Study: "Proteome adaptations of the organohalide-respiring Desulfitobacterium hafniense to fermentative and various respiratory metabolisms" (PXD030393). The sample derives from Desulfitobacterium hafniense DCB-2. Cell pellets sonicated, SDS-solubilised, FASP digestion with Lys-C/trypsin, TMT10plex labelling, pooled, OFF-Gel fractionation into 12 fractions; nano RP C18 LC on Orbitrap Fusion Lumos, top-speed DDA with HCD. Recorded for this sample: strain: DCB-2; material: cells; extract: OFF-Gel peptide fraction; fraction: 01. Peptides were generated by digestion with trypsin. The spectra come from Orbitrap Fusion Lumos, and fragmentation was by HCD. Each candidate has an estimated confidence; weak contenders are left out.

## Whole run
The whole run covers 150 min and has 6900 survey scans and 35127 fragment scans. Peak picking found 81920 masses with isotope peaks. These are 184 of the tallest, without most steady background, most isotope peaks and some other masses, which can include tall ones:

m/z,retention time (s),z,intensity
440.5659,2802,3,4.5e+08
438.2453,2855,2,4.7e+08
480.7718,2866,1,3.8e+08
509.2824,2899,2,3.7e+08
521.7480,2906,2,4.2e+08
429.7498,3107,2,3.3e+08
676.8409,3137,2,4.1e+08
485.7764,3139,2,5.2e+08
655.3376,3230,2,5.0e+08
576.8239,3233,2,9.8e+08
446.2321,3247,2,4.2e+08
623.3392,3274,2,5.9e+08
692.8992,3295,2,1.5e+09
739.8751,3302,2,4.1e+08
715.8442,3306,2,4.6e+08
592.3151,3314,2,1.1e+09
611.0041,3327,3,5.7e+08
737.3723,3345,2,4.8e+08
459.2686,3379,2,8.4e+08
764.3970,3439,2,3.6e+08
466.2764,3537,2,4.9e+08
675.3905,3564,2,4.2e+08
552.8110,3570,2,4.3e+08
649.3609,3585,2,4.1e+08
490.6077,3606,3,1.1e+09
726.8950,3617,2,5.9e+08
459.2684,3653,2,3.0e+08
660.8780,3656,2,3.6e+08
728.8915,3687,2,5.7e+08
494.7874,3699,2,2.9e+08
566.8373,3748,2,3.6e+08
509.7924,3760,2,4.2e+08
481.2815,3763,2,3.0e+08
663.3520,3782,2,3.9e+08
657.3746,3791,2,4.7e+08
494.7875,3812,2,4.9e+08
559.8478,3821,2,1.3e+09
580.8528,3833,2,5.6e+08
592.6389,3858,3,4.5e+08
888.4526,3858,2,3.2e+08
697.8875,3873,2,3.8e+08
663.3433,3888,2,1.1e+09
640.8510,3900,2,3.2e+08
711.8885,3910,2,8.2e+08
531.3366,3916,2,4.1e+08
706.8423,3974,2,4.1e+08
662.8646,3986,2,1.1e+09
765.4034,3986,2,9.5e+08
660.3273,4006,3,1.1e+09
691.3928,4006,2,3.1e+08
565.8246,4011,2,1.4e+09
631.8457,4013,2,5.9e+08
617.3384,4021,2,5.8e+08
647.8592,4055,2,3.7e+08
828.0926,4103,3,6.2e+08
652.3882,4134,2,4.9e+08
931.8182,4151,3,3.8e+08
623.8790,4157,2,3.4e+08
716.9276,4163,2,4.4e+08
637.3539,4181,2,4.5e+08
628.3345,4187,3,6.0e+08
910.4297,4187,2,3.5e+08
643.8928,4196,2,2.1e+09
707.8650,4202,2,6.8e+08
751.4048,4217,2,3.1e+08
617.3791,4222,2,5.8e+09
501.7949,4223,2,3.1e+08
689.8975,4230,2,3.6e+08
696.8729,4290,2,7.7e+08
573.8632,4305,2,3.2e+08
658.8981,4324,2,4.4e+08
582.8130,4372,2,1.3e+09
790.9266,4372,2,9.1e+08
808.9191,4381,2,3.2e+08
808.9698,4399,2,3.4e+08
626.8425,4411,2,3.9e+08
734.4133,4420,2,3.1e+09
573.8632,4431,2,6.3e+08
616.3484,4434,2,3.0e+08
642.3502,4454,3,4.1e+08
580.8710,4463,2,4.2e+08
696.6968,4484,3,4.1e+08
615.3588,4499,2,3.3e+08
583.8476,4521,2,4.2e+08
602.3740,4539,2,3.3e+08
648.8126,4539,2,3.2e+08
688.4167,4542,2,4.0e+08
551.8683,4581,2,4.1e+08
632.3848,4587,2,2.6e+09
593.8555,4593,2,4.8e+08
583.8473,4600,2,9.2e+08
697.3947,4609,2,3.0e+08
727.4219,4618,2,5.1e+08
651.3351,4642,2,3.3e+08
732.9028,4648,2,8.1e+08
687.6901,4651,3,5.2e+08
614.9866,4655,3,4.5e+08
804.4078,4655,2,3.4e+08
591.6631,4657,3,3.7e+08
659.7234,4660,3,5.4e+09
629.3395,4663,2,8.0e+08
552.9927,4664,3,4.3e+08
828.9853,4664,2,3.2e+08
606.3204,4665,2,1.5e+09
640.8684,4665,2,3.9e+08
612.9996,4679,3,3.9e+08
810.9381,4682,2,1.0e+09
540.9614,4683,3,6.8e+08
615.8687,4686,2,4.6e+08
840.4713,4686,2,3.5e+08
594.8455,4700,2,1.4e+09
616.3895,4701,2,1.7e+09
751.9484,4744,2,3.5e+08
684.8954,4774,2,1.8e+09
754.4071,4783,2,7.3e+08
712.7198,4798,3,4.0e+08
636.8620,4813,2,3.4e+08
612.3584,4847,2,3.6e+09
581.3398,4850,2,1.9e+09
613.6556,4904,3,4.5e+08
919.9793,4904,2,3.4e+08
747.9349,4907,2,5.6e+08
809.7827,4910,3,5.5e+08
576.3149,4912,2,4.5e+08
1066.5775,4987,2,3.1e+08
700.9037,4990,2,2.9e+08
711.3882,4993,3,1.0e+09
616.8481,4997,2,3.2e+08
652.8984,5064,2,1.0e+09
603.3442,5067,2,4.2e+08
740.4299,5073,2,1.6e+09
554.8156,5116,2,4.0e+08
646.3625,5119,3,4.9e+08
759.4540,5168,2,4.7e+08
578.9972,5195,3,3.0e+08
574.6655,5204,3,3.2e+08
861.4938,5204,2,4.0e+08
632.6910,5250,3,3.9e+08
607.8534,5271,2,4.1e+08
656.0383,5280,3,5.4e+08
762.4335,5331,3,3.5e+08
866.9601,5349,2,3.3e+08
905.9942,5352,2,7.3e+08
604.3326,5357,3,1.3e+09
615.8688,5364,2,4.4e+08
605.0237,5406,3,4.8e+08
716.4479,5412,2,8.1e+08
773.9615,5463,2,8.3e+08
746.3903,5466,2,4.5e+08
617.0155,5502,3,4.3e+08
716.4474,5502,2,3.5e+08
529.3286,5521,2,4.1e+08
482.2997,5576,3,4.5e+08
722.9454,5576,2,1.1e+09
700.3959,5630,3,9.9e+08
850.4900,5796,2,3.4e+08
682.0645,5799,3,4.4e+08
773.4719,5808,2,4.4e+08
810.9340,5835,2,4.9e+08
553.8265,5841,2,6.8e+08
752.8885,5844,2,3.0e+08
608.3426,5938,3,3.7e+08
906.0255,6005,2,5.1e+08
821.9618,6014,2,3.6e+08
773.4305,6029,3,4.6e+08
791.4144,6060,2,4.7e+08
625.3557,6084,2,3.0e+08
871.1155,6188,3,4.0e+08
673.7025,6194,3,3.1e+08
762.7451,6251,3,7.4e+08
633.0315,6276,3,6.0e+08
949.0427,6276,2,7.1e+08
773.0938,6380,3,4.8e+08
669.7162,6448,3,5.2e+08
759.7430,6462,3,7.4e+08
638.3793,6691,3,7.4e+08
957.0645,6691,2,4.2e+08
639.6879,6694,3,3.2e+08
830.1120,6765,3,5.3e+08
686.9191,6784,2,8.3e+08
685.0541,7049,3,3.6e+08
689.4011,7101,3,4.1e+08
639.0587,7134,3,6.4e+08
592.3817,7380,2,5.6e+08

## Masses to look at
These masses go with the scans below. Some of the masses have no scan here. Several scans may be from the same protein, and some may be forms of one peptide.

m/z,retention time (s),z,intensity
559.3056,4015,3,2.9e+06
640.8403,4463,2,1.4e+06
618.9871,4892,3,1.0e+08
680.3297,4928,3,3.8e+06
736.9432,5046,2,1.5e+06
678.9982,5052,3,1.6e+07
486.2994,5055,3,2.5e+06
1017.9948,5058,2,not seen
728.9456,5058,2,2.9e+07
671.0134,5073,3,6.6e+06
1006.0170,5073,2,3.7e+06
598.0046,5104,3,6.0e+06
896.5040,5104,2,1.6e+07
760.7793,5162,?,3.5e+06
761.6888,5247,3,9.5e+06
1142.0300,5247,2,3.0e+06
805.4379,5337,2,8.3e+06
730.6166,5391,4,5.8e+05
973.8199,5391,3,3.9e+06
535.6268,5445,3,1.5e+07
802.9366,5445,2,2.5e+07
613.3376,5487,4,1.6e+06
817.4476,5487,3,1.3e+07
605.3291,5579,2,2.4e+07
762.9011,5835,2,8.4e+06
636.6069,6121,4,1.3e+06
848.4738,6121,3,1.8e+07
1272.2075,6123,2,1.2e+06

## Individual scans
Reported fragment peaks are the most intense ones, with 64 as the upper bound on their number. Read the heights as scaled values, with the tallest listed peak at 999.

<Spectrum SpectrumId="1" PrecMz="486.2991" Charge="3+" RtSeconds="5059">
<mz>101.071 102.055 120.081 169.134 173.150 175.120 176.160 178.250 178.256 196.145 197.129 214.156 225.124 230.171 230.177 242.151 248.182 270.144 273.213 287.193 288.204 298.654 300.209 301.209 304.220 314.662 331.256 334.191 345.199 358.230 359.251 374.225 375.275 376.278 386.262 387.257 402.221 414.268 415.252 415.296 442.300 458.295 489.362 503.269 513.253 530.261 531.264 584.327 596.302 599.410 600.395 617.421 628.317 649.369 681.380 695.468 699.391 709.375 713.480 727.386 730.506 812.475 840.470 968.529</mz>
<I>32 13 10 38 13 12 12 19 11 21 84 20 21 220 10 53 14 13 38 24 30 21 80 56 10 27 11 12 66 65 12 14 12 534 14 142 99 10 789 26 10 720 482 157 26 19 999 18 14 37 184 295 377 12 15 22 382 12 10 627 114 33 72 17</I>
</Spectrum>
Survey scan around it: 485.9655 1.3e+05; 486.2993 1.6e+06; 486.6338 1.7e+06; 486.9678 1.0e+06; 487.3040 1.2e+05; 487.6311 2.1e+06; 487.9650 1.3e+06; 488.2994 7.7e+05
Ions assigned:
376.278	y1 +K[TMT6plex]
489.362	y2 +L
617.421	y3 +Q
730.506	y4 +I
345.199	b1 +[TMT6plex]-D
402.221	b2 +G
531.264	b3 +E
628.317	b4 +P
727.386	b5 +V
840.470	b6 +I
968.529	b7 +Q
359.251	y1-NH3
599.410	y3-H2O
600.395	y3-NH3
713.480	y4-NH3
513.253	b3-H2O
709.375	b5-H2O
374.225	a2
503.269	a3
699.391	a5
812.475	a6
169.134	int(PV-CO)
197.129	int(PV)
214.156	int(IQ-CO)
242.151	int(IQ)
101.071	imm. Q
102.055	imm. E
230.171	whole tag
Sequence: [TMT6plex]-DGEPVIQLK[TMT6plex] (99%)

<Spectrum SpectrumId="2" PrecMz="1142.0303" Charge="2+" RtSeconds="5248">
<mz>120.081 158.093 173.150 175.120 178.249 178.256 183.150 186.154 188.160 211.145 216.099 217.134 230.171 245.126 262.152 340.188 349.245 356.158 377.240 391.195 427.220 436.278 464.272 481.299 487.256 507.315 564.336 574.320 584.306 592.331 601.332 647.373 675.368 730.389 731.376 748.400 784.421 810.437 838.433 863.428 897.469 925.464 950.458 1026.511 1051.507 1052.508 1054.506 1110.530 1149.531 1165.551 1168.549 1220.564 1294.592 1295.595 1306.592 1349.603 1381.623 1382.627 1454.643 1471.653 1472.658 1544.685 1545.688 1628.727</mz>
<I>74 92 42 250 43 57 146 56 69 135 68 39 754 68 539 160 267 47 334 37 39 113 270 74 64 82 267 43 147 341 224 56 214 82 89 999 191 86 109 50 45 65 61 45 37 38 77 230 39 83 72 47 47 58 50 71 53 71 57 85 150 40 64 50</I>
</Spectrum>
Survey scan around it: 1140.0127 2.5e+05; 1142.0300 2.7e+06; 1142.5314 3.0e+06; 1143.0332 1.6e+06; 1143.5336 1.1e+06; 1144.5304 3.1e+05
Ions assigned:
175.120	y1 +R
262.152	y2 +S
391.195	y3 +E
601.332	y5 +PL
748.400	y6 +F
863.428	y7 +D
950.458	y8 +S
1051.507	y9 +T
1165.551	y10 +N
1294.592	y11 +E
1381.623	y12 +S
1544.685	y13 +Y
377.240	b1 +[TMT6plex]-F
464.272	b2 +S
592.331	b3 +Q
158.093	y1-NH3
245.126	y2-NH3
487.256	y4-NH3
584.306	y5-NH3
730.389	y6-H2O
731.376	y6-NH3
574.320	b3-H2O
675.368	b4-CH4SO
838.433	b5-CH4SO
925.464	b6-CH4SO
1054.506	b7-CH4SO
1168.549	b8-CH4SO
1471.653	b11-CH4SO
349.245	a1
436.278	a2
564.336	a3
183.150	int(PL-CO)
211.145	int(PL)
216.099	int(SQ)
340.188	int(PLE)
427.220	int(PLES)
120.081	imm. F
230.171	whole tag
1052.508	y9 isotope
1295.595	y11 isotope
1382.627	y12 isotope
1472.658	b11-CH4SO isotope
1545.688	y13 isotope
Sequence: [TMT6plex]-FSQM[Oxidation]YSENTSDFPLESR (99%)

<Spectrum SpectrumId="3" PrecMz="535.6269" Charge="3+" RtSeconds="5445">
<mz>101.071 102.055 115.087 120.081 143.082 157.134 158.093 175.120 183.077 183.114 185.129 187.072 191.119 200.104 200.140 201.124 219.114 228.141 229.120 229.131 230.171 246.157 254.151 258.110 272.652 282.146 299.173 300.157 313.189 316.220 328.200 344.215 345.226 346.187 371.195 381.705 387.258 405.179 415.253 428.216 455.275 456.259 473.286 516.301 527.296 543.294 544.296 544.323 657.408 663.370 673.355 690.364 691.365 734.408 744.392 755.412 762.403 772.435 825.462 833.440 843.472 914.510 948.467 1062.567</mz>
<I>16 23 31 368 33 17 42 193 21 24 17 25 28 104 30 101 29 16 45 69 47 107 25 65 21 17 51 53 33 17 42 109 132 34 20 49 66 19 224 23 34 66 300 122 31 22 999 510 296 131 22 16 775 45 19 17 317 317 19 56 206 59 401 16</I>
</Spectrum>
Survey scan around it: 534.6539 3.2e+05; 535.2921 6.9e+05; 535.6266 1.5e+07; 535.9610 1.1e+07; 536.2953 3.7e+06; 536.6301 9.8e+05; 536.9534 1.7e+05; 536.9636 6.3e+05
Ions assigned:
175.120	y1 +R
246.157	y2 +A
345.226	y3 +V
473.286	y4 +Q
544.323	y5 +A
657.408	y6 +L
772.435	y7 +D
843.472	y8 +A
914.510	y9 +A
344.215	b1 +[TMT6plex]-N
415.253	b2 +A
544.296	b3 +E
691.365	b4 +F
762.403	b5 +A
833.440	b6 +A
948.467	b7 +D
158.093	y1-NH3
229.131	y2-NH3
328.200	y3-NH3
455.275	y4-H2O
456.259	y4-NH3
527.296	y5-NH3
755.412	y7-NH3
825.462	y8-H2O
673.355	b4-H2O
744.392	b5-H2O
316.220	a1
387.258	a2
516.301	a3
663.370	a4
734.408	a5
115.087	int(AA-CO)
143.082	int(AA)
157.134	int(LA-CO)
185.129	int(LA)
187.072	int(AD)
191.119	int(FA-CO)
200.104	int(AQ)
201.124	int(DL-CO)
219.114	int(FA)
229.120	int(DL)
258.110	int(AAD)
299.173	int(AQV)
300.157	int(ADL)
313.189	int(LAQ)
371.195	int(AADL)
405.179	int(FAAD)
428.216	int(DLAQ)
101.071	imm. Q
102.055	imm. E
120.081	imm. F
230.171	whole tag
Sequence: [TMT6plex]-NAEFAADLAQVAR (99%)

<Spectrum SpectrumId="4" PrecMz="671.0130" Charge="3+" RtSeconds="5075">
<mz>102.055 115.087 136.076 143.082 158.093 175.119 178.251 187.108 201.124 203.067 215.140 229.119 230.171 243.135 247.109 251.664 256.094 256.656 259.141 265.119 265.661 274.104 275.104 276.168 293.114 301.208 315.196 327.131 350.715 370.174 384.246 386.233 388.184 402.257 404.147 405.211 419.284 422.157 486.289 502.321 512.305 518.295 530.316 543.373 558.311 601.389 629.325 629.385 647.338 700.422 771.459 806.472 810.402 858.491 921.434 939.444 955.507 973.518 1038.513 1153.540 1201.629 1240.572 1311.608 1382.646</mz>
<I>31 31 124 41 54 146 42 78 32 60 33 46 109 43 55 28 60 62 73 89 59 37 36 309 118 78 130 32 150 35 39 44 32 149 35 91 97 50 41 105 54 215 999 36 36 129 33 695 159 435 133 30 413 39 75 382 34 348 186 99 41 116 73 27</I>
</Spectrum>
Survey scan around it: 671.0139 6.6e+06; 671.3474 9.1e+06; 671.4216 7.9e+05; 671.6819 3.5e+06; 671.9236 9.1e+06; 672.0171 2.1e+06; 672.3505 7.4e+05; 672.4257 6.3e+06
Ions assigned:
175.119	y1 +R
276.168	y2 +T
405.211	y3 +E
518.295	y4 +I
647.338	y5 +E
810.402	y6 +Y
939.444	y7 +E
1038.513	y8 +V
1153.540	y9 +D
1240.572	y10 +S
1311.608	y11 +A
1382.646	y12 +A
301.208	b1 +[TMT6plex]-A
402.257	b2 +T
530.316	b3 +Q
629.385	b4 +V
700.422	b5 +A
771.459	b6 +A
858.491	b7 +S
973.518	b8 +D
1201.629	b10 +VE
158.093	y1-NH3
259.141	y2-NH3
388.184	y3-NH3
629.325	y5-H2O
921.434	y7-H2O
384.246	b2-H2O
512.305	b3-H2O
955.507	b8-H2O
502.321	a3
601.389	a4
115.087	int(AA-CO)
143.082	int(AA)
201.124	int(VE-CO)
203.067	int(SD)
215.140	int(EI-CO)
229.119	int(VE)
243.135	int(EI)
256.094	int(ASD-H2O)
265.119	int(EY-CO)
274.104	int(ASD)
275.104	int(EY-H2O)
293.114	int(EY)
404.147	int(EYE-H2O)
422.157	int(EYE)
102.055	imm. E
136.076	imm. Y
230.171	whole tag
Sequence: [TMT6plex]-ATQVAASDVEYEIETR (99%)

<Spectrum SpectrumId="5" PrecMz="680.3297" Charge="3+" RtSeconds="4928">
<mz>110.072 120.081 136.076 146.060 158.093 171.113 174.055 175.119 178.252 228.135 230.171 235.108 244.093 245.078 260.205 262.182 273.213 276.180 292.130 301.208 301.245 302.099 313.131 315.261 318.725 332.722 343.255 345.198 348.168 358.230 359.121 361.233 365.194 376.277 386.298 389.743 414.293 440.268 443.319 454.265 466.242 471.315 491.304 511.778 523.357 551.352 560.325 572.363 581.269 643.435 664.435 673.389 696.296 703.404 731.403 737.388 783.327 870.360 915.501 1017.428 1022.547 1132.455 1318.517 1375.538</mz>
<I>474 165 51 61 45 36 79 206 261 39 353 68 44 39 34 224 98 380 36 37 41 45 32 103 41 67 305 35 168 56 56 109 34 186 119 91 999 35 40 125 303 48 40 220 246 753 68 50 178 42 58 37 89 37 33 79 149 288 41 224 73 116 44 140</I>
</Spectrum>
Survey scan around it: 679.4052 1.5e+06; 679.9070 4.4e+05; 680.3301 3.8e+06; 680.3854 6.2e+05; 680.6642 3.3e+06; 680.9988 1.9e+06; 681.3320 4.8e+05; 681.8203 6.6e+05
Ions assigned:
175.119	y1 +R
365.194	y2 +W[Trp->Kynurenin]
466.242	y3 +T
581.269	y4 +D
696.296	y5 +D
783.327	y6 +S
870.360	y7 +S
1017.428	y8 +F
1132.455	y9 +D
1318.517	y11 +GE
1375.538	y12 +G
343.255	b1 +[TMT6plex]-L
414.293	b2 +A
551.352	b3 +H
276.180	b3^2
664.435	b4 +L
332.722	b4^2
361.233	b5^2 +G
389.743	b6^2 +G
454.265	b7^2 +E
1022.547	b8 +D
511.778	b8^2
158.093	y1-NH3
348.168	y2-NH3
315.261	a1
386.298	a2
523.357	a3
171.113	int(LG)
228.135	int(LGG)
235.108	int(FS)
244.093	int(GGE)
245.078	int(ED)
292.130	int(TW[Trp->Kynurenin])
302.099	int(GED)
359.121	int(GGED)
110.072	imm. H
120.081	imm. F
230.171	whole tag
Sequence: [TMT6plex]-LAHLGGEDFSSDDTW[Trp->Kynurenin]R (90%)

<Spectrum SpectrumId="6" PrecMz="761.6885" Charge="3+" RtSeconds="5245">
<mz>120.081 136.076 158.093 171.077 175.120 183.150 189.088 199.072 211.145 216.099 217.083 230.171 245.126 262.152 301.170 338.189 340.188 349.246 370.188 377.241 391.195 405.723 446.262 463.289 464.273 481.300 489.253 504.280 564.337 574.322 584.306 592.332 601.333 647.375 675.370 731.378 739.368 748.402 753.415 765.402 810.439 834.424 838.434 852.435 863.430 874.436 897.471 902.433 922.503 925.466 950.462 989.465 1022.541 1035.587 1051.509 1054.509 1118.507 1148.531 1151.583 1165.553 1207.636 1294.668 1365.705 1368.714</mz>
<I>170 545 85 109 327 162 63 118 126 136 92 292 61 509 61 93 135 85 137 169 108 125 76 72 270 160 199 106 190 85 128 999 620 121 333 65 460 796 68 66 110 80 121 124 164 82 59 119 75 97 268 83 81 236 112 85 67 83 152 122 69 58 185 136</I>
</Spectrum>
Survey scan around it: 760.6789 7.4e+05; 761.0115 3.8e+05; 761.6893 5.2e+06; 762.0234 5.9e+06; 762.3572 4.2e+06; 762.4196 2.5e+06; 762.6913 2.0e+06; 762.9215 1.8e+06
Same neutral mass as scan 2, in a different charge state and at about the same time. The peaks in common include that scan's y2, y3, y5, y6, y7, y8, y9 and y10.
Ions assigned:
175.120	y1 +R
262.152	y2 +S
391.195	y3 +E
504.280	y4 +L
601.333	y5 +P
301.170	y5^2
748.402	y6 +F
863.430	y7 +D
950.462	y8 +S
1051.509	y9 +T
1165.553	y10 +N
377.241	b1 +[TMT6plex]-F
464.273	b2 +S
592.332	b3 +Q
739.368	b4 +M[Oxidation]
902.433	b5 +Y
989.465	b6 +S
1118.507	b7 +E
158.093	y1-NH3
245.126	y2-NH3
584.306	y5-NH3
731.378	y6-NH3
1148.531	y10-NH3
446.262	b2-H2O
574.322	b3-H2O
675.370	b4-CH4SO
838.434	b5-CH4SO
925.466	b6-CH4SO
1054.509	b7-CH4SO
349.246	a1
564.337	a3
874.436	a5
171.077	int(TS-H2O)
183.150	int(PL-CO)
189.088	int(TS)
199.072	int(SE-H2O)
211.145	int(PL)
216.099	int(SQ)
217.083	int(SE)
340.188	int(PLE)
120.081	imm. F
136.076	imm. Y
230.171	whole tag
Sequence: [TMT6plex]-FSQM[Oxidation]YSENTSDFPLESR (99%)

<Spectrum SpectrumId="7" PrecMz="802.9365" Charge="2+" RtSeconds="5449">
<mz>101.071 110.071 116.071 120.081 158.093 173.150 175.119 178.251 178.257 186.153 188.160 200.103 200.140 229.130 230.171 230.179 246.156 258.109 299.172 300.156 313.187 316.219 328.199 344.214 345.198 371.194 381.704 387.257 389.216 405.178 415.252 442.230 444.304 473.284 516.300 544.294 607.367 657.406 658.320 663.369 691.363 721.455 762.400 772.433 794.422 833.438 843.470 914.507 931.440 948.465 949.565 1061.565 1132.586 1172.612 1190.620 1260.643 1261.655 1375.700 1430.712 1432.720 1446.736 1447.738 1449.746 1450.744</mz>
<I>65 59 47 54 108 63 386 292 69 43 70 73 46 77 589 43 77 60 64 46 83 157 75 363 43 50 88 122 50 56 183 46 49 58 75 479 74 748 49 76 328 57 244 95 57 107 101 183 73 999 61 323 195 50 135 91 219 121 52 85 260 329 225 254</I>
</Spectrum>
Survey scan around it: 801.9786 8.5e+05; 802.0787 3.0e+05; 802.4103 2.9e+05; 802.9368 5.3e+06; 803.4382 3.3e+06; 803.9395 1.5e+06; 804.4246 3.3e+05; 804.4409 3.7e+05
The same neutral mass as scan 3, in a different charge state and at about the same time. The peaks in common include scan 3's b7, y1, y2, y4, y6, y7, y8 and y9.
Ions assigned:
175.119	y1 +R
246.156	y2 +A
473.284	y4 +QV
657.406	y6 +LA
772.433	y7 +D
843.470	y8 +A
914.507	y9 +A
1190.620	y11 +EF
1261.655	y12 +A
344.214	b1 +[TMT6plex]-N
415.252	b2 +A
544.294	b3 +E
691.363	b4 +F
762.400	b5 +A
833.438	b6 +A
948.465	b7 +D
1132.586	b9 +LA
1260.643	b10 +Q
158.093	y1-NH3
229.130	y2-NH3
328.199	y3-NH3
1172.612	y11-H2O
931.440	b7-NH3
316.219	a1
387.257	a2
516.300	a3
663.369	a4
794.422	p-NH3^2
200.103	int(AQ)
258.109	int(AAD)
299.172	int(AQV)
300.156	int(ADL)
313.187	int(LAQ)
371.194	int(AADL)
405.178	int(FAAD)
101.071	imm. Q
120.081	imm. F
230.171	whole tag
Sequence: [TMT6plex]-NAEFAADLAQVAR (99%)

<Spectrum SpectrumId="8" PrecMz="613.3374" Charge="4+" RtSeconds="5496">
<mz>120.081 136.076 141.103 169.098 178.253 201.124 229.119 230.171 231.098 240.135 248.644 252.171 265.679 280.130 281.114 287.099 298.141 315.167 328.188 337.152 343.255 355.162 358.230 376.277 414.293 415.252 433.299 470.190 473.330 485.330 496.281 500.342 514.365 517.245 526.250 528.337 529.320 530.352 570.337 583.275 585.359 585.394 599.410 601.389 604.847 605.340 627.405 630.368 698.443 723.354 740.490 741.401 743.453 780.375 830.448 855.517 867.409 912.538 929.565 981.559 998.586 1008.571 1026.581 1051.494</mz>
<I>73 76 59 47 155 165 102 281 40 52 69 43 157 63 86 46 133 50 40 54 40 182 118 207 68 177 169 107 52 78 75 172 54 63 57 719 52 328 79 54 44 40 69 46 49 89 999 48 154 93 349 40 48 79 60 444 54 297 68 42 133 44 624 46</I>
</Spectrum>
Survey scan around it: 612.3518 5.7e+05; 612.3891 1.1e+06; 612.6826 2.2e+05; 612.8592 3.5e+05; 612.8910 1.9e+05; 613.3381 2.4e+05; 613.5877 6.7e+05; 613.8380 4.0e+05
Ions assigned:
376.277	y1 +K[TMT6plex]
433.299	y2 +G
530.352	y3 +P
265.679	y3^2
601.389	y4 +A
698.443	y5 +P
723.354	b5
780.375	b6 +G
867.409	b7 +S
1051.494	b9-H2O
136.076	imm. Y
230.171	whole tag
Sequence: [TMT6plex]-YGSADGSTTVTEVLAAPAPGK[TMT6plex] (90%)

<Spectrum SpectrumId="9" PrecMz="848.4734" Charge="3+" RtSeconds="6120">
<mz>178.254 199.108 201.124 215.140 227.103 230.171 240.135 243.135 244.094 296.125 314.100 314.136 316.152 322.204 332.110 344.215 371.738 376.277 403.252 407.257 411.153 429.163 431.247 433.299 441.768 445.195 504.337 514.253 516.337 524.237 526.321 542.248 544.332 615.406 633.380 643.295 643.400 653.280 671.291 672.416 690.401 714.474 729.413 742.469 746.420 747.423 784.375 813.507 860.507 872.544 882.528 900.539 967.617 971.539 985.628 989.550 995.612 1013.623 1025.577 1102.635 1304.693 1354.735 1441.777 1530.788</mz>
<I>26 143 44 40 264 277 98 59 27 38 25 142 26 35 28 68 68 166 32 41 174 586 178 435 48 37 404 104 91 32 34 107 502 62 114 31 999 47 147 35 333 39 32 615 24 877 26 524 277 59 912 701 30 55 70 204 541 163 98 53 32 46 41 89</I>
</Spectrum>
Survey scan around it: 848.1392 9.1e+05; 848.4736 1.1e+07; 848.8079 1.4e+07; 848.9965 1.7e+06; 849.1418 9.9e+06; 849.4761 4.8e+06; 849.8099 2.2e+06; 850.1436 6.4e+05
Ions assigned:
376.277	y1 +K[TMT6plex]
433.299	y2 +G
504.337	y3 +A
633.380	y4 +E
690.401	y5 +G
747.423	y6 +G
860.507	y7 +I
989.550	y8 +E
1102.635	y9 +I
1304.693	y11 +SD
1530.788	y13 +PE
344.215	b1 +[TMT6plex]-N
431.247	b2 +S
544.332	b3 +L
643.400	b4 +V
742.469	b5 +V
813.507	b6 +A
900.539	b7 +S
1013.623	b8 +I
1441.777	b12
729.413	y6-H2O
971.539	y8-H2O
526.321	b3-H2O
882.528	b7-H2O
995.612	b8-H2O
403.252	a2
516.337	a3
615.406	a4
714.474	a5
872.544	a7
985.628	a8
199.108	int(PE-CO)
201.124	int(SL)
215.140	int(IE-CO)
227.103	int(PE)
243.135	int(IE)
244.094	int(GGE)
296.125	int(PES-H2O)
314.100	int(ESD-H2O)
314.136	int(PES)
316.152	int(SDI)
332.110	int(ESD)
429.163	int(PESD)
445.195	int(ESDI)
542.248	int(PESDI)
671.291	int(PESDIE)
230.171	whole tag
Sequence: [TMT6plex]-NSLVVASIPESDIEIGGEAGK[TMT6plex] (99%)

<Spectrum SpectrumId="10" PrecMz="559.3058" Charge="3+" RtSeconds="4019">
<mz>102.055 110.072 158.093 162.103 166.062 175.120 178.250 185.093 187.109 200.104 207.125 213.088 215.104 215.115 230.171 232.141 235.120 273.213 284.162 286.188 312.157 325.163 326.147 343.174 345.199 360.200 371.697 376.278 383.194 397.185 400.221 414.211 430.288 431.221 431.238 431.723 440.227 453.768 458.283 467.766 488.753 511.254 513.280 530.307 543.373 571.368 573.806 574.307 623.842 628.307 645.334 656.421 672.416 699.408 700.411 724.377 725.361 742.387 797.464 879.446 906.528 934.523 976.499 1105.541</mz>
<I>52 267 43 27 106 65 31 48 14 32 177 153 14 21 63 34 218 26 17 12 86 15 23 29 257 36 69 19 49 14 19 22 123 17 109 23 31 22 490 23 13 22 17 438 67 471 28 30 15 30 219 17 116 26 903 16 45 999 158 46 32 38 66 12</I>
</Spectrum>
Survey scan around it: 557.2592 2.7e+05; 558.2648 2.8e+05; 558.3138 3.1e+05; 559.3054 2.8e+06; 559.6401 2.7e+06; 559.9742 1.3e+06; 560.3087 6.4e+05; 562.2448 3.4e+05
Ions assigned:
175.120	y1 +R
232.141	y2 +G
360.200	y3 +Q
431.238	y4 +A
530.307	y5 +V
645.334	y6 +D
742.387	y7 +P
371.697	y7^2
879.446	y8 +H
440.227	y8^2
976.499	y9 +P
488.753	y9^2
1105.541	y10 +E
345.199	b1 +[TMT6plex]-D
458.283	b2 +I
571.368	b3 +I
700.411	b4 +E
797.464	b5 +P
934.523	b6 +H
467.766	b6^2
573.806	b8^2 +PD
158.093	y1-NH3
215.115	y2-NH3
343.174	y3-NH3
414.211	y4-NH3
513.280	y5-NH3
628.307	y6-NH3
724.377	y7-H2O
725.361	y7-NH3
431.221	y8-H2O^2
430.288	a2
543.373	a3
672.416	a4
906.528	a6
185.093	int(PD-CO)
187.109	int(DV-CO)
200.104	int(AQ)
207.125	int(PH-CO)
213.088	int(PD)
215.104	int(DV)
235.120	int(PH)
312.157	int(PDV)
383.194	int(PDVA)
511.254	int(PDVAQ)
102.055	imm. E
110.072	imm. H
230.171	whole tag
574.307	b8^2 isotope
Sequence: [TMT6plex]-DIIEPHPDVAQGR (99%)

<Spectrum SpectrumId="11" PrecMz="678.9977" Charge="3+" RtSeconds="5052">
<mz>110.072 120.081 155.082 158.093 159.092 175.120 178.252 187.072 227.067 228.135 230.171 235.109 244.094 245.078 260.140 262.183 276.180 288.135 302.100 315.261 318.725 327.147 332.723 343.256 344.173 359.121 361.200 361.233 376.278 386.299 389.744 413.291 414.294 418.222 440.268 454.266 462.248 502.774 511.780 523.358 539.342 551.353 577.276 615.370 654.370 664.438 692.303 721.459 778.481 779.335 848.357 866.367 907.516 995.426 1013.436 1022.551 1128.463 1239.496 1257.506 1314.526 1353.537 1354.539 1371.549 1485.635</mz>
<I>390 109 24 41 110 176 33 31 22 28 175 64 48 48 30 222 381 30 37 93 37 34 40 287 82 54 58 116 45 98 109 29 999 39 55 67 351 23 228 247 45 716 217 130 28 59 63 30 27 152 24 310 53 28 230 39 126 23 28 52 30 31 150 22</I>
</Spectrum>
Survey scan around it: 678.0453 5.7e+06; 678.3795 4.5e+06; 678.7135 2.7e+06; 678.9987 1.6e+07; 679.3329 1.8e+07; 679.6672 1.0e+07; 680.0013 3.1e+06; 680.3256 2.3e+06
Against scan 5, the neutral mass is about 4.00 Da lighter. Shared peaks include scan 5's b4, b4^2, b5^2, b6^2, b7^2, b8, b8^2 and y1. Shifted by that mass: that scan's y2 to 361.200, y3 to 462.248, y4 to 577.276, y5 to 692.303, y6 to 779.335.
Ions assigned:
175.120	y1 +R
361.200	y2 +W
462.248	y3 +T
577.276	y4 +D
692.303	y5 +D
779.335	y6 +S
866.367	y7 +S
1013.436	y8 +F
1128.463	y9 +D
1257.506	y10 +E
1314.526	y11 +G
1371.549	y12 +G
343.256	b1 +[TMT6plex]-L
414.294	b2 +A
551.353	b3 +H
276.180	b3^2
664.438	b4 +L
332.723	b4^2
721.459	b5 +G
361.233	b5^2
778.481	b6 +G
389.744	b6^2
907.516	b7 +E
454.266	b7^2
1022.551	b8 +D
511.780	b8^2
158.093	y1-NH3
344.173	y2-NH3
848.357	y7-H2O
995.426	y8-H2O
1239.496	y10-H2O
1353.537	y12-H2O
502.774	b8-H2O^2
315.261	a1
386.299	a2
523.358	a3
187.072	int(GE)
227.067	int(ED-H2O)
228.135	int(LGG)
235.109	int(FS)
244.094	int(GGE)
245.078	int(ED)
260.140	int(TW-CO)
288.135	int(TW)
302.100	int(GED)
359.121	int(GGED)
110.072	imm. H
120.081	imm. F
159.092	imm. W
230.171	whole tag
1354.539	y12-H2O isotope
Sequence: [TMT6plex]-LAHLGGEDFSSDDTWR (99%)

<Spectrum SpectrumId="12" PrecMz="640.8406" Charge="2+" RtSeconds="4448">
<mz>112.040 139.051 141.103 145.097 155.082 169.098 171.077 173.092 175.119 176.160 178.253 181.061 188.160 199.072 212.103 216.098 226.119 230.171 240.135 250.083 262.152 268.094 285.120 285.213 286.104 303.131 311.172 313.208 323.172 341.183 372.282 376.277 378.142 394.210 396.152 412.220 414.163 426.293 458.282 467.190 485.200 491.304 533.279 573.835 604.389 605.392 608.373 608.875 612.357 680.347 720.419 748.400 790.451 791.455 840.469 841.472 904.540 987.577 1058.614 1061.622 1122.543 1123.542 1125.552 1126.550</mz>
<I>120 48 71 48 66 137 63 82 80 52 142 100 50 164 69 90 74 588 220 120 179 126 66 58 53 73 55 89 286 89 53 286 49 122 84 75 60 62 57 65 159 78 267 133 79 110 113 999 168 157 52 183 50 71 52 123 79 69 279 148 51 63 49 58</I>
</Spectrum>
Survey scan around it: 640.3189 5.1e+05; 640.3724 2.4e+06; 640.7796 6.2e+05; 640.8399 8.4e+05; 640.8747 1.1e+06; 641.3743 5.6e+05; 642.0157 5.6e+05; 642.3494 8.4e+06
Against scan 6, this peptide measures about 1002.38 Da lighter. Recurring here: scan 6's y1, y2 and y6.
Ions assigned:
175.119	y1 +R
262.152	y2 +S
748.400	y6
533.279	b3 +[TMT6plex]-TSD
680.347	b4 +F
230.171	whole tag
Sequence: [TMT6plex]-TSDFPLESR (60%)

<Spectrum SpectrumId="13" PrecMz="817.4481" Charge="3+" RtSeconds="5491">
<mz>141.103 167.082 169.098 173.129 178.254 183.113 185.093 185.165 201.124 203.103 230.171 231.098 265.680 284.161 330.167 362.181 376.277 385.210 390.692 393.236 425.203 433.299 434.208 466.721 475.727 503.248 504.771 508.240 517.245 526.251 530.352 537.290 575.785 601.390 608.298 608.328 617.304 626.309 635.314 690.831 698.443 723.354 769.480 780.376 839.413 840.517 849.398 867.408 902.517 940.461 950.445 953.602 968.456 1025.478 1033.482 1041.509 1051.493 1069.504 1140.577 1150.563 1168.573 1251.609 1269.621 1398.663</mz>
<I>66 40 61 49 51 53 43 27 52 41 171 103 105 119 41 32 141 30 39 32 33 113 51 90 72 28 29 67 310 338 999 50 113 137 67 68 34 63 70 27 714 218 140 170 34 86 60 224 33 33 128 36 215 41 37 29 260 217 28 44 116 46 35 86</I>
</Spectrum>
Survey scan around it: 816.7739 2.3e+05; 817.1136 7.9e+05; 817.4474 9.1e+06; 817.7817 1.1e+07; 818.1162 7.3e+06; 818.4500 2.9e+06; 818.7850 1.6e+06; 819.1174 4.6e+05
Same neutral mass as scan 8, at another charge and at about the same time. The peaks in common include that scan's b6, b7, y1, y2, y3, y3^2, y4 and y5.
Ions assigned:
376.277	y1 +K[TMT6plex]
433.299	y2 +G
530.352	y3 +P
265.680	y3^2
601.390	y4 +A
698.443	y5 +P
769.480	y6 +A
840.517	y7 +A
953.602	y8 +L
393.236	b1 +[TMT6plex]-Y
537.290	b3 +GS
608.328	b4 +A
723.354	b5 +D
780.376	b6 +G
867.408	b7 +S
968.456	b8 +T
1069.504	b9 +T
1168.573	b10 +V
1269.621	b11 +T
1398.663	b12 +E
849.398	b7-H2O
950.445	b8-H2O
1051.493	b9-H2O
1150.563	b10-H2O
1251.609	b11-H2O
839.413	a7
940.461	a8
1041.509	a9
1140.577	a10
141.103	int(AP-CO)
169.098	int(AP)
173.129	int(TV-CO)
183.113	int(TV-H2O)
185.093	int(TT-H2O)
201.124	int(TV)
203.103	int(TT)
231.098	int(TE)
330.167	int(VTE)
230.171	whole tag
Sequence: [TMT6plex]-YGSADGSTTVTEVLAAPAPGK[TMT6plex] (99%)

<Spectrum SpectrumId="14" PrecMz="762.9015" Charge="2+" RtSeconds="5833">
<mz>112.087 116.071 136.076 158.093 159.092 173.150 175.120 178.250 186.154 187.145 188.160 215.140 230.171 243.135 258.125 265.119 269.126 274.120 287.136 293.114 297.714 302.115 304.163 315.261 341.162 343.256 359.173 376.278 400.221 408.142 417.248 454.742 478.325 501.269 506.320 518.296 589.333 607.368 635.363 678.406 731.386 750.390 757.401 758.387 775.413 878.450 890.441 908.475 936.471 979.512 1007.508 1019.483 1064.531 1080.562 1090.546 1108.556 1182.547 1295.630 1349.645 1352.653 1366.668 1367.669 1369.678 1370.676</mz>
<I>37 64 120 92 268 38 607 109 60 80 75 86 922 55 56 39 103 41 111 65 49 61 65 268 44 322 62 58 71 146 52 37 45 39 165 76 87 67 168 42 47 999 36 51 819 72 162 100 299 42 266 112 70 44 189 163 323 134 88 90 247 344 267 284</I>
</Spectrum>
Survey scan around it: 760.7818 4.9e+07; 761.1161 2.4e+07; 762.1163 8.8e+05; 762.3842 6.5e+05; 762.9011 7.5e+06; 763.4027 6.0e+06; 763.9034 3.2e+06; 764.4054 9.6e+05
Ions assigned:
175.120	y1 +R
304.163	y2 +E
417.248	y3 +L
518.296	y4 +T
589.333	y5 +A
775.413	y6 +W
890.441	y7 +D
1019.483	y8 +E
1182.547	y9 +Y
343.256	b1 +[TMT6plex]-L
506.320	b2 +Y
635.363	b3 +E
750.390	b4 +D
936.471	b5 +W
1007.508	b6 +A
1108.556	b7 +T
158.093	y1-NH3
287.136	y2-NH3
400.221	y3-NH3
501.269	y4-NH3
757.401	y6-H2O
758.387	y6-NH3
1090.546	b7-H2O
315.261	a1
478.325	a2
607.368	a3
908.475	a5
979.512	a6
1080.562	a7
187.145	int(TL-CO)
215.140	int(TL)
243.135	int(LE)
258.125	int(WA)
265.119	int(YE-CO)
274.120	int(DW-CO)
293.114	int(YE)
302.115	int(DW)
341.162	int(WAT-H2O)
359.173	int(WAT)
408.142	int(YED)
112.087	imm. R-NH3
136.076	imm. Y
159.092	imm. W
230.171	whole tag
Sequence: [TMT6plex]-LYEDWATLER (99%)

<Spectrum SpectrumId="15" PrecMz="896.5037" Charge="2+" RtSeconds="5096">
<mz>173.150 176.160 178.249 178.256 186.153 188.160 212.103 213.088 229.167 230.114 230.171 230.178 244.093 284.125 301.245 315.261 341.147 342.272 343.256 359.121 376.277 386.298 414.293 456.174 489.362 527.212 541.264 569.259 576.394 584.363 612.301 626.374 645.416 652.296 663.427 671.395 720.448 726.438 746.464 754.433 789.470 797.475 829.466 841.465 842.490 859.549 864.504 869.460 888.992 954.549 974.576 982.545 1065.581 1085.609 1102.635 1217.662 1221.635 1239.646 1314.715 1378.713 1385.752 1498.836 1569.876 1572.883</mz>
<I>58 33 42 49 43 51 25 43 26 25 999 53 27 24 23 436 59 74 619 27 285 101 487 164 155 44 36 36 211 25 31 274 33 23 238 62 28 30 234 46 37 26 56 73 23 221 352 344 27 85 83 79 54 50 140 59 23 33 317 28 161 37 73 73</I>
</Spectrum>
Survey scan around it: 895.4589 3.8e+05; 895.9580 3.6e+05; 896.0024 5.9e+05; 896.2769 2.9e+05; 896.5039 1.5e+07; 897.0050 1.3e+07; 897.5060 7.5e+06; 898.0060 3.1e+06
Ions assigned:
376.277	y1 +K[TMT6plex]
489.362	y2 +L
576.394	y3 +S
663.427	y4 +S
1378.713	y10
343.256	b1 +[TMT6plex]-I
414.293	b2 +A
626.374	b4 +PD
754.433	b5 +Q
869.460	b6 +D
982.545	b7 +L
645.416	y4-H2O
746.464	y5-CH4SO
859.549	y6-CH4SO
974.576	y7-CH4SO
1102.635	y8-CH4SO
1217.662	y9-CH4SO
1314.715	y10-CH4SO
1385.752	y11-CH4SO
1065.581	b8-CH4SO
1239.646	b10-CH4SO
315.261	a1
386.298	a2
726.438	a5
841.465	a6
954.549	a7
864.504	p-CH4SO^2
213.088	int(PD)
244.093	int(DQ)
284.125	int(APD)
341.147	int(PDQ)
359.121	int(DQD)
456.174	int(PDQD)
569.259	int(PDQDL)
230.171	whole tag
Sequence: [TMT6plex]-IAPDQDLM[Oxidation]SSLK[TMT6plex] (99%)

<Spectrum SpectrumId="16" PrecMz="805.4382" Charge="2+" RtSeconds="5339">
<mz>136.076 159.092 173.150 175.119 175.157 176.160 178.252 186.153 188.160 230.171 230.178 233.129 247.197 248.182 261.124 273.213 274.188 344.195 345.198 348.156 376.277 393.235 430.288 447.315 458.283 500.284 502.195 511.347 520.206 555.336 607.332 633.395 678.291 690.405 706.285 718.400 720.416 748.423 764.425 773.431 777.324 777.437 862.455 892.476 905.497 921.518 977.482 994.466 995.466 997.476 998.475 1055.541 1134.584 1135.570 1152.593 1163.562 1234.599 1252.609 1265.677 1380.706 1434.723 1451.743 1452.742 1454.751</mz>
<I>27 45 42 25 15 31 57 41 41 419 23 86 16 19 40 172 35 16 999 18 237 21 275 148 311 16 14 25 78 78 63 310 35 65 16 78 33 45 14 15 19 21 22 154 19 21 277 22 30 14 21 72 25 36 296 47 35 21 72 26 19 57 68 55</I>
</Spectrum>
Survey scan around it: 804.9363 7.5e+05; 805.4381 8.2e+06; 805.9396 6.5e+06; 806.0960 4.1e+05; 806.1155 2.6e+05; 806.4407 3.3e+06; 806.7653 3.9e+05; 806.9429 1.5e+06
Ions assigned:
376.277	y1 +K[TMT6plex]
447.315	y2 +A
633.395	y3 +W
748.423	y4 +D
892.476	y6 +SG
1055.541	y7 +Y
1152.593	y8 +P
1265.677	y9 +L
345.198	b1 +[TMT6plex]-D
458.283	b2 +L
555.336	b3 +P
718.400	b4 +Y
862.455	b6 +SG
977.482	b7 +D
1163.562	b8 +W
1234.599	b9 +A
1134.584	y8-H2O
1135.570	y8-NH3
430.288	a2
690.405	a4
233.129	int(PY-CO)
261.124	int(PY)
348.156	int(PYS)
520.206	int(PYSGD)
706.285	int(PYSGDW)
136.076	imm. Y
159.092	imm. W
230.171	whole tag
Sequence: [TMT6plex]-DLPYSGDWAK[TMT6plex] (99%)

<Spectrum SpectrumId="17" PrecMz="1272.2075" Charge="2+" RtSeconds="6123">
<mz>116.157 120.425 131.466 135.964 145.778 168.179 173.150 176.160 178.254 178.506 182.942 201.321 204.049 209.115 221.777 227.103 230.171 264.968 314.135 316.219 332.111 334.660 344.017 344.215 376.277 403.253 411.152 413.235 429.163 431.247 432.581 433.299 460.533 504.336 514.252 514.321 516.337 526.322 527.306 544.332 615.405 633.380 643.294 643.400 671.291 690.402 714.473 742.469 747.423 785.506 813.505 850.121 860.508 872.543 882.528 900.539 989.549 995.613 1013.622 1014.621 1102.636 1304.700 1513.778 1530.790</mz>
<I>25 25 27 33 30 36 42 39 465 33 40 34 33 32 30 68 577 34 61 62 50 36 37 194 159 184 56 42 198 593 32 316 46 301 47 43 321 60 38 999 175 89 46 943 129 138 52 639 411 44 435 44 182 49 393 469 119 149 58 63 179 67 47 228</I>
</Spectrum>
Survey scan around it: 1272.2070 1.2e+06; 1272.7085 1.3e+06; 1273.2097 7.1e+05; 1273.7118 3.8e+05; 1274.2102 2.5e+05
Same neutral mass as scan 9, in a different charge state and at about the same time. The peaks in common include scan 9's y4, y5, y6, y7, y8, y9, y11 and y13.
Ions assigned:
376.277	y1 +K[TMT6plex]
433.299	y2 +G
504.336	y3 +A
633.380	y4 +E
690.402	y5 +G
747.423	y6 +G
860.508	y7 +I
989.549	y8 +E
1102.636	y9 +I
1304.700	y11 +SD
1530.790	y13 +PE
344.215	b1 +[TMT6plex]-N
431.247	b2 +S
544.332	b3 +L
643.400	b4 +V
742.469	b5 +V
813.505	b6 +A
900.539	b7 +S
1013.622	b8 +I
1513.778	y13-NH3
413.235	b2-H2O
526.322	b3-H2O
527.306	b3-NH3
882.528	b7-H2O
995.613	b8-H2O
316.219	a1
403.253	a2
516.337	a3
615.405	a4
714.473	a5
785.506	a6
872.543	a7
227.103	int(PE)
314.135	int(PES)
332.111	int(ESD)
429.163	int(PESD)
671.291	int(PESDIE)
230.171	whole tag
1014.621	b8 isotope
Sequence: [TMT6plex]-NSLVVASIPESDIEIGGEAGK[TMT6plex] (99%)

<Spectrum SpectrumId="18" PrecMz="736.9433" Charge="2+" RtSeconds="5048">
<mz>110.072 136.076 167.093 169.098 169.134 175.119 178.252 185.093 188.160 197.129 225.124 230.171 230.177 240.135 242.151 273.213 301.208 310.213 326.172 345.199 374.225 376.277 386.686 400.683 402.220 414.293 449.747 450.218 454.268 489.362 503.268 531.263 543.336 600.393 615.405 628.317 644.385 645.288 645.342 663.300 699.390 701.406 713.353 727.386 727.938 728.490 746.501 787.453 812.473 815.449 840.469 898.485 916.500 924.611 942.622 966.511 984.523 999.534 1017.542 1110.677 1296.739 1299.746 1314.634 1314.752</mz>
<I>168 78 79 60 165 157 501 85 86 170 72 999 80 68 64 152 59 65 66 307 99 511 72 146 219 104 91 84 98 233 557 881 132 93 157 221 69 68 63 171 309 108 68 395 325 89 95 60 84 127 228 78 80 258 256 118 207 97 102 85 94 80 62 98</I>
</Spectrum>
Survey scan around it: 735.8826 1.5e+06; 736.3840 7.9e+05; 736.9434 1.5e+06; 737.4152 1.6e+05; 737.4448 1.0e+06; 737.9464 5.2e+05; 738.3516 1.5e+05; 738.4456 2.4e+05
Ions assigned: no ion series assigned
Sequence: unknown

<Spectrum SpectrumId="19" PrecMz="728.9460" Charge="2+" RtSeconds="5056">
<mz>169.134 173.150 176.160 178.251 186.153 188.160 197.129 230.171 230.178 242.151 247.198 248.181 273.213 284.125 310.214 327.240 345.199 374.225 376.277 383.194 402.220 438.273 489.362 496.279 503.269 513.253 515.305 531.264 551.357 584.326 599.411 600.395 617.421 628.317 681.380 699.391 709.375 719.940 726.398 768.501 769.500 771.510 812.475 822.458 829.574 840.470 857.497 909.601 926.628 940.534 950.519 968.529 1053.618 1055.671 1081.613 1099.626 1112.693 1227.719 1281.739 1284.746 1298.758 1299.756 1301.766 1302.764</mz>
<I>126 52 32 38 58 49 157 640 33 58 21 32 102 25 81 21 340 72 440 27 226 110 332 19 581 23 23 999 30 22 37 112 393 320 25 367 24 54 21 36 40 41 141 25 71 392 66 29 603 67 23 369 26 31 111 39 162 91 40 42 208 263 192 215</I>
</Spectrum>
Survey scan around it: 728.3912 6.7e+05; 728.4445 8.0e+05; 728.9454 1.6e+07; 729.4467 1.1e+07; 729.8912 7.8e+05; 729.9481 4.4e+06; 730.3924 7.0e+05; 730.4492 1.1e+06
Same neutral mass as scan 1, at another charge and at about the same time. Shared peaks include that scan's b2, b3, b4, b6, b7, y1, y2 and y3.
Ions assigned:
376.277	y1 +K[TMT6plex]
489.362	y2 +L
617.421	y3 +Q
829.574	y5 +VI
926.628	y6 +P
1055.671	y7 +E
1112.693	y8 +G
345.199	b1 +[TMT6plex]-D
402.220	b2 +G
531.264	b3 +E
628.317	b4 +P
840.470	b6 +VI
968.529	b7 +Q
1081.613	b8 +L
599.411	y3-H2O
600.395	y3-NH3
909.601	y6-NH3
513.253	b3-H2O
709.375	b5-H2O
822.458	b6-H2O
950.519	b7-H2O
374.225	a2
503.269	a3
812.475	a6
940.534	a7
1053.618	a8
719.940	p-H2O^2
169.134	int(PV-CO)
197.129	int(PV)
242.151	int(IQ)
284.125	int(GEP)
310.214	int(PVI)
383.194	int(GEPV)
438.273	int(PVIQ)
551.357	int(PVIQL)
230.171	whole tag
Sequence: [TMT6plex]-DGEPVIQLK[TMT6plex] (99%)

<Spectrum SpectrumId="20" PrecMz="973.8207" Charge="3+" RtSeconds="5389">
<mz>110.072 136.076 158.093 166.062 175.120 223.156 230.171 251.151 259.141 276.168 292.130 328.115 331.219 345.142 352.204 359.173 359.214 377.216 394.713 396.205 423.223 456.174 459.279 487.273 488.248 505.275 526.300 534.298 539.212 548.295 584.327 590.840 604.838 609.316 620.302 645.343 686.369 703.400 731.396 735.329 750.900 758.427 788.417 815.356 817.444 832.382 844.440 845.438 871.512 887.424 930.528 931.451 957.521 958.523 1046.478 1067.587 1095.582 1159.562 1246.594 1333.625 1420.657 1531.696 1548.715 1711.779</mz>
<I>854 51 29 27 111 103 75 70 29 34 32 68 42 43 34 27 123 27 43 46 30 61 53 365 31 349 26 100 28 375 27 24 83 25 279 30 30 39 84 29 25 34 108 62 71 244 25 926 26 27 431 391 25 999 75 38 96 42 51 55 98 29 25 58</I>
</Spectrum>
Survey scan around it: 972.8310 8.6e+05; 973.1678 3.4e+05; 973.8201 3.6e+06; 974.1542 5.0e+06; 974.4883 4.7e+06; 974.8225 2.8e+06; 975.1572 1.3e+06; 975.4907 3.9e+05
Ions assigned:
175.120	y1 +R
276.168	y2 +T
377.216	y3 +T
505.275	y4 +Q
620.302	y5 +D
735.329	y6 +D
832.382	y7 +P
931.451	y8 +V
1046.478	y9 +D
1159.562	y10 +L
1246.594	y11 +S
1333.625	y12 +S
1420.657	y13 +S
1548.715	y14 +Q
1711.779	y15 +Y
359.214	b1 +[TMT6plex]-E
487.273	b2 +Q
584.327	b3 +P
731.396	b4 +F
788.417	b5 +G
845.438	b6 +G
958.523	b7 +I
1095.582	b8 +H
548.295	b8^2
604.838	b9^2 +I
686.369	b10^2 +Y
158.093	y1-NH3
259.141	y2-NH3
488.248	y4-NH3
815.356	y7-NH3
1531.696	y14-NH3
331.219	a1
459.279	a2
703.400	a4
817.444	a6
930.528	a7
1067.587	a8
223.156	int(IH-CO)
251.151	int(IH)
292.130	int(YQ)
328.115	int(PDD)
345.142	int(DQT)
359.173	int(PFGG)
456.174	int(PDDQ)
609.316	int(PFGGIH)
110.072	imm. H
136.076	imm. Y
230.171	whole tag
Sequence: [TMT6plex]-EQPFGGIHIYQSSSLDVPDDQTTR (99%)

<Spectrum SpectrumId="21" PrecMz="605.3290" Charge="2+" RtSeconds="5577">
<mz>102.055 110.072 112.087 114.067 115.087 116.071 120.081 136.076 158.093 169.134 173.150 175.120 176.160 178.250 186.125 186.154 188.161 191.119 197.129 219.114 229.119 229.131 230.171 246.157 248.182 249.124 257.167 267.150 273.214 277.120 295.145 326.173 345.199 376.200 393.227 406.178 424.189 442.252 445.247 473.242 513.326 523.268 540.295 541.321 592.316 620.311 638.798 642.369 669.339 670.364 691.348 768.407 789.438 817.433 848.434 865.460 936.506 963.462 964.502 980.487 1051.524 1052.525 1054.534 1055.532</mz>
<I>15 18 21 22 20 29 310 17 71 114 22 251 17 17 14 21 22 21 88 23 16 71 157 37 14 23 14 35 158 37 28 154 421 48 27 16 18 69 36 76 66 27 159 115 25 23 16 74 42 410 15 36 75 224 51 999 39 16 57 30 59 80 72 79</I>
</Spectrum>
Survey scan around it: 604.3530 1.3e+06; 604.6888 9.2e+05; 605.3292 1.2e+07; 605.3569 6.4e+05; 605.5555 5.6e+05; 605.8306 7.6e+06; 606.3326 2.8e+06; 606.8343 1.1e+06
Ions assigned:
175.120	y1 +R
246.157	y2 +A
393.227	y3 +F
540.295	y4 +F
669.339	y5 +E
768.407	y6 +V
865.460	y7 +P
345.199	b1 +[TMT6plex]-D
442.252	b2 +P
541.321	b3 +V
670.364	b4 +E
817.433	b5 +F
964.502	b6 +F
158.093	y1-NH3
229.131	y2-NH3
376.200	y3-NH3
523.268	y4-NH3
848.434	y7-NH3
513.326	a3
642.369	a4
789.438	a5
936.506	a6
169.134	int(PV-CO)
191.119	int(FA-CO)
197.129	int(PV)
219.114	int(FA)
229.119	int(VE)
249.124	int(EF-CO)
267.150	int(FF-CO)
277.120	int(EF)
295.145	int(FF)
326.173	int(PVE)
406.178	int(EFF-H2O)
424.189	int(EFF)
473.242	int(PVEF)
620.311	int(PVEFF)
691.348	int(PVEFFA)
102.055	imm. E
112.087	imm. R-NH3
120.081	imm. F
230.171	whole tag
Sequence: [TMT6plex]-DPVEFFAR (99%)

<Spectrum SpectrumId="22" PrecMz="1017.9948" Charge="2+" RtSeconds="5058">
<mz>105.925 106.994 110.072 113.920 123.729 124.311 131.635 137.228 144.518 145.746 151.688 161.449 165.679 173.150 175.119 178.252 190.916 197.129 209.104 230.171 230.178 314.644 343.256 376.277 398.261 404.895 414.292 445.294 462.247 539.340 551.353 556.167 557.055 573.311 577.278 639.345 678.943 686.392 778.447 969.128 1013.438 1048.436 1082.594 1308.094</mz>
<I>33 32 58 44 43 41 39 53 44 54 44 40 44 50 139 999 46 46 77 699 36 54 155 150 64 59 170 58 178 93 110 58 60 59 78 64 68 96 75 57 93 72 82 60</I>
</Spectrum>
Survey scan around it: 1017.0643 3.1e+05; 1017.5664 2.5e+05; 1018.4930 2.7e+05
Same neutral mass as scan 11, in a different charge state and at about the same time. The peaks in common include scan 11's b1, b2, b3, y1, y3, y4 and y8.
Ions assigned:
175.119	y1 +R
462.247	y3 +TW
577.278	y4 +D
1013.438	y8
343.256	b1 +[TMT6plex]-L
414.292	b2 +A
551.353	b3 +H
110.072	imm. H
230.171	whole tag
Sequence: [TMT6plex]-LAHLGGEDFSSDDTWR (90%)

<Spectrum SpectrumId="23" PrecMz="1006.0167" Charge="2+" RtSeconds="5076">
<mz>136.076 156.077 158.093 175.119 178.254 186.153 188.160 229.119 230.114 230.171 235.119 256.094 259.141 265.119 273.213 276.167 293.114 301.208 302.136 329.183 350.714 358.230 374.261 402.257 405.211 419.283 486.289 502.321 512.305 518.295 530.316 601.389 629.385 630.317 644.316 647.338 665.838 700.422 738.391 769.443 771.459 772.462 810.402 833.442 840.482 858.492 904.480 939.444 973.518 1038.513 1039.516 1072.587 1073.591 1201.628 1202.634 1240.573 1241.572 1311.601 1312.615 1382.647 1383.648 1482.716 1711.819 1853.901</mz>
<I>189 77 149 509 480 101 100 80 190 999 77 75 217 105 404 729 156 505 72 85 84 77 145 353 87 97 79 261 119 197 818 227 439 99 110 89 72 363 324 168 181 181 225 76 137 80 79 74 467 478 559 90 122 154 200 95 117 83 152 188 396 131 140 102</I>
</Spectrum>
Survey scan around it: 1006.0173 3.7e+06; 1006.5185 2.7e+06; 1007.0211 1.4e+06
Same neutral mass as scan 4, at another charge and at about the same time. Recurring here: scan 4's y4, y5, y6, y7, y8, y10, y11 and y12.
Ions assigned:
175.119	y1 +R
276.167	y2 +T
405.211	y3 +E
518.295	y4 +I
647.338	y5 +E
810.402	y6 +Y
939.444	y7 +E
1038.513	y8 +V
1240.573	y10 +SD
1311.601	y11 +A
1382.647	y12 +A
301.208	b1 +[TMT6plex]-A
402.257	b2 +T
530.316	b3 +Q
629.385	b4 +V
700.422	b5 +A
771.459	b6 +A
858.492	b7 +S
973.518	b8 +D
1072.587	b9 +V
1201.628	b10 +E
158.093	y1-NH3
259.141	y2-NH3
630.317	y5-NH3
512.305	b3-H2O
840.482	b7-H2O
273.213	a1
374.261	a2
502.321	a3
601.389	a4
229.119	int(VE)
230.114	int(TQ)
265.119	int(EY-CO)
293.114	int(EY)
302.136	int(SDV)
329.183	int(TQV)
136.076	imm. Y
230.171	whole tag
772.462	b6 isotope
1039.516	y8 isotope
1202.634	b10 isotope
1241.572	y10 isotope
Sequence: [TMT6plex]-ATQVAASDVEYEIETR (99%)

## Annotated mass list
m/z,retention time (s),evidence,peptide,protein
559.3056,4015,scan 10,[TMT6plex]-DIIEPHPDVAQGR,Swt1-like HEPN domain-containing protein (B8FV58)
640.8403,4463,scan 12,[TMT6plex]-TSDFPLESR (uncertain),"Swt1-like HEPN domain-containing protein (B8FV58), if the peptide is right"
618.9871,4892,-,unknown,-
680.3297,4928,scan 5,[TMT6plex]-LAHLGGEDFSSDDTW[Trp->Kynurenin]R,Swt1-like HEPN domain-containing protein (B8FV58)
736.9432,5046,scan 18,unknown,-
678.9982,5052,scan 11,[TMT6plex]-LAHLGGEDFSSDDTWR,Swt1-like HEPN domain-containing protein (B8FV58)
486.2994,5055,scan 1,[TMT6plex]-DGEPVIQLK[TMT6plex],Swt1-like HEPN domain-containing protein (B8FV58)
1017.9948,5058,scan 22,[TMT6plex]-LAHLGGEDFSSDDTWR,Swt1-like HEPN domain-containing protein (B8FV58)
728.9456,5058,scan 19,[TMT6plex]-DGEPVIQLK[TMT6plex],Swt1-like HEPN domain-containing protein (B8FV58)
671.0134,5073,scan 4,[TMT6plex]-ATQVAASDVEYEIETR,Swt1-like HEPN domain-containing protein (B8FV58)
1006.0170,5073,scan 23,[TMT6plex]-ATQVAASDVEYEIETR,Swt1-like HEPN domain-containing protein (B8FV58)
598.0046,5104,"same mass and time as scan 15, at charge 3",[TMT6plex]-IAPDQDLM[Oxidation]SSLK[TMT6plex],Swt1-like HEPN domain-containing protein (B8FV58)
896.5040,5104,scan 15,[TMT6plex]-IAPDQDLM[Oxidation]SSLK[TMT6plex],Swt1-like HEPN domain-containing protein (B8FV58)
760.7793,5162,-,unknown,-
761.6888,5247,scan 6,[TMT6plex]-FSQM[Oxidation]YSENTSDFPLESR,Swt1-like HEPN domain-containing protein (B8FV58)
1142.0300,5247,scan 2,[TMT6plex]-FSQM[Oxidation]YSENTSDFPLESR,Swt1-like HEPN domain-containing protein (B8FV58)
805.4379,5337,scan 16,[TMT6plex]-DLPYSGDWAK[TMT6plex],Swt1-like HEPN domain-containing protein (B8FV58)
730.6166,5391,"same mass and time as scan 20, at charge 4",[TMT6plex]-EQPFGGIHIYQSSSLDVPDDQTTR,Swt1-like HEPN domain-containing protein (B8FV58)
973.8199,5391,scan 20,[TMT6plex]-EQPFGGIHIYQSSSLDVPDDQTTR,Swt1-like HEPN domain-containing protein (B8FV58)
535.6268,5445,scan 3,[TMT6plex]-NAEFAADLAQVAR,Swt1-like HEPN domain-containing protein (B8FV58)
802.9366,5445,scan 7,[TMT6plex]-NAEFAADLAQVAR,Swt1-like HEPN domain-containing protein (B8FV58)
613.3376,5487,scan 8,[TMT6plex]-YGSADGSTTVTEVLAAPAPGK[TMT6plex],Swt1-like HEPN domain-containing protein (B8FV58)
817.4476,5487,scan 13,[TMT6plex]-YGSADGSTTVTEVLAAPAPGK[TMT6plex],Swt1-like HEPN domain-containing protein (B8FV58)
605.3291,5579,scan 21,[TMT6plex]-DPVEFFAR,Swt1-like HEPN domain-containing protein (B8FV58)
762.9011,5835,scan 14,[TMT6plex]-LYEDWATLER,Swt1-like HEPN domain-containing protein (B8FV58)
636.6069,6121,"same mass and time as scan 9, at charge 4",[TMT6plex]-NSLVVASIPESDIEIGGEAGK[TMT6plex],Swt1-like HEPN domain-containing protein (B8FV58)
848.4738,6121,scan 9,[TMT6plex]-NSLVVASIPESDIEIGGEAGK[TMT6plex],Swt1-like HEPN domain-containing protein (B8FV58)
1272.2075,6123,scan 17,[TMT6plex]-NSLVVASIPESDIEIGGEAGK[TMT6plex],Swt1-like HEPN domain-containing protein (B8FV58)

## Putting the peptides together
- Scans 1, 2, 3, 4, 5, 6, 7, 8, 9, 10, 11, 13, 14, 15, 16, 17, 19, 20, 21, 22 and 23: 13 peptides of Swt1-like HEPN domain-containing protein (Dhaf_0639, B8FV58). These scans cover residues 51-60, 104-119, 148-168, 188-200, 203-215, 224-231, 253-261, 425-445, 495-511, 533-542, 706-721, 728-751 and 795-806 of its 1137 residues. Scan 12 may belong here too.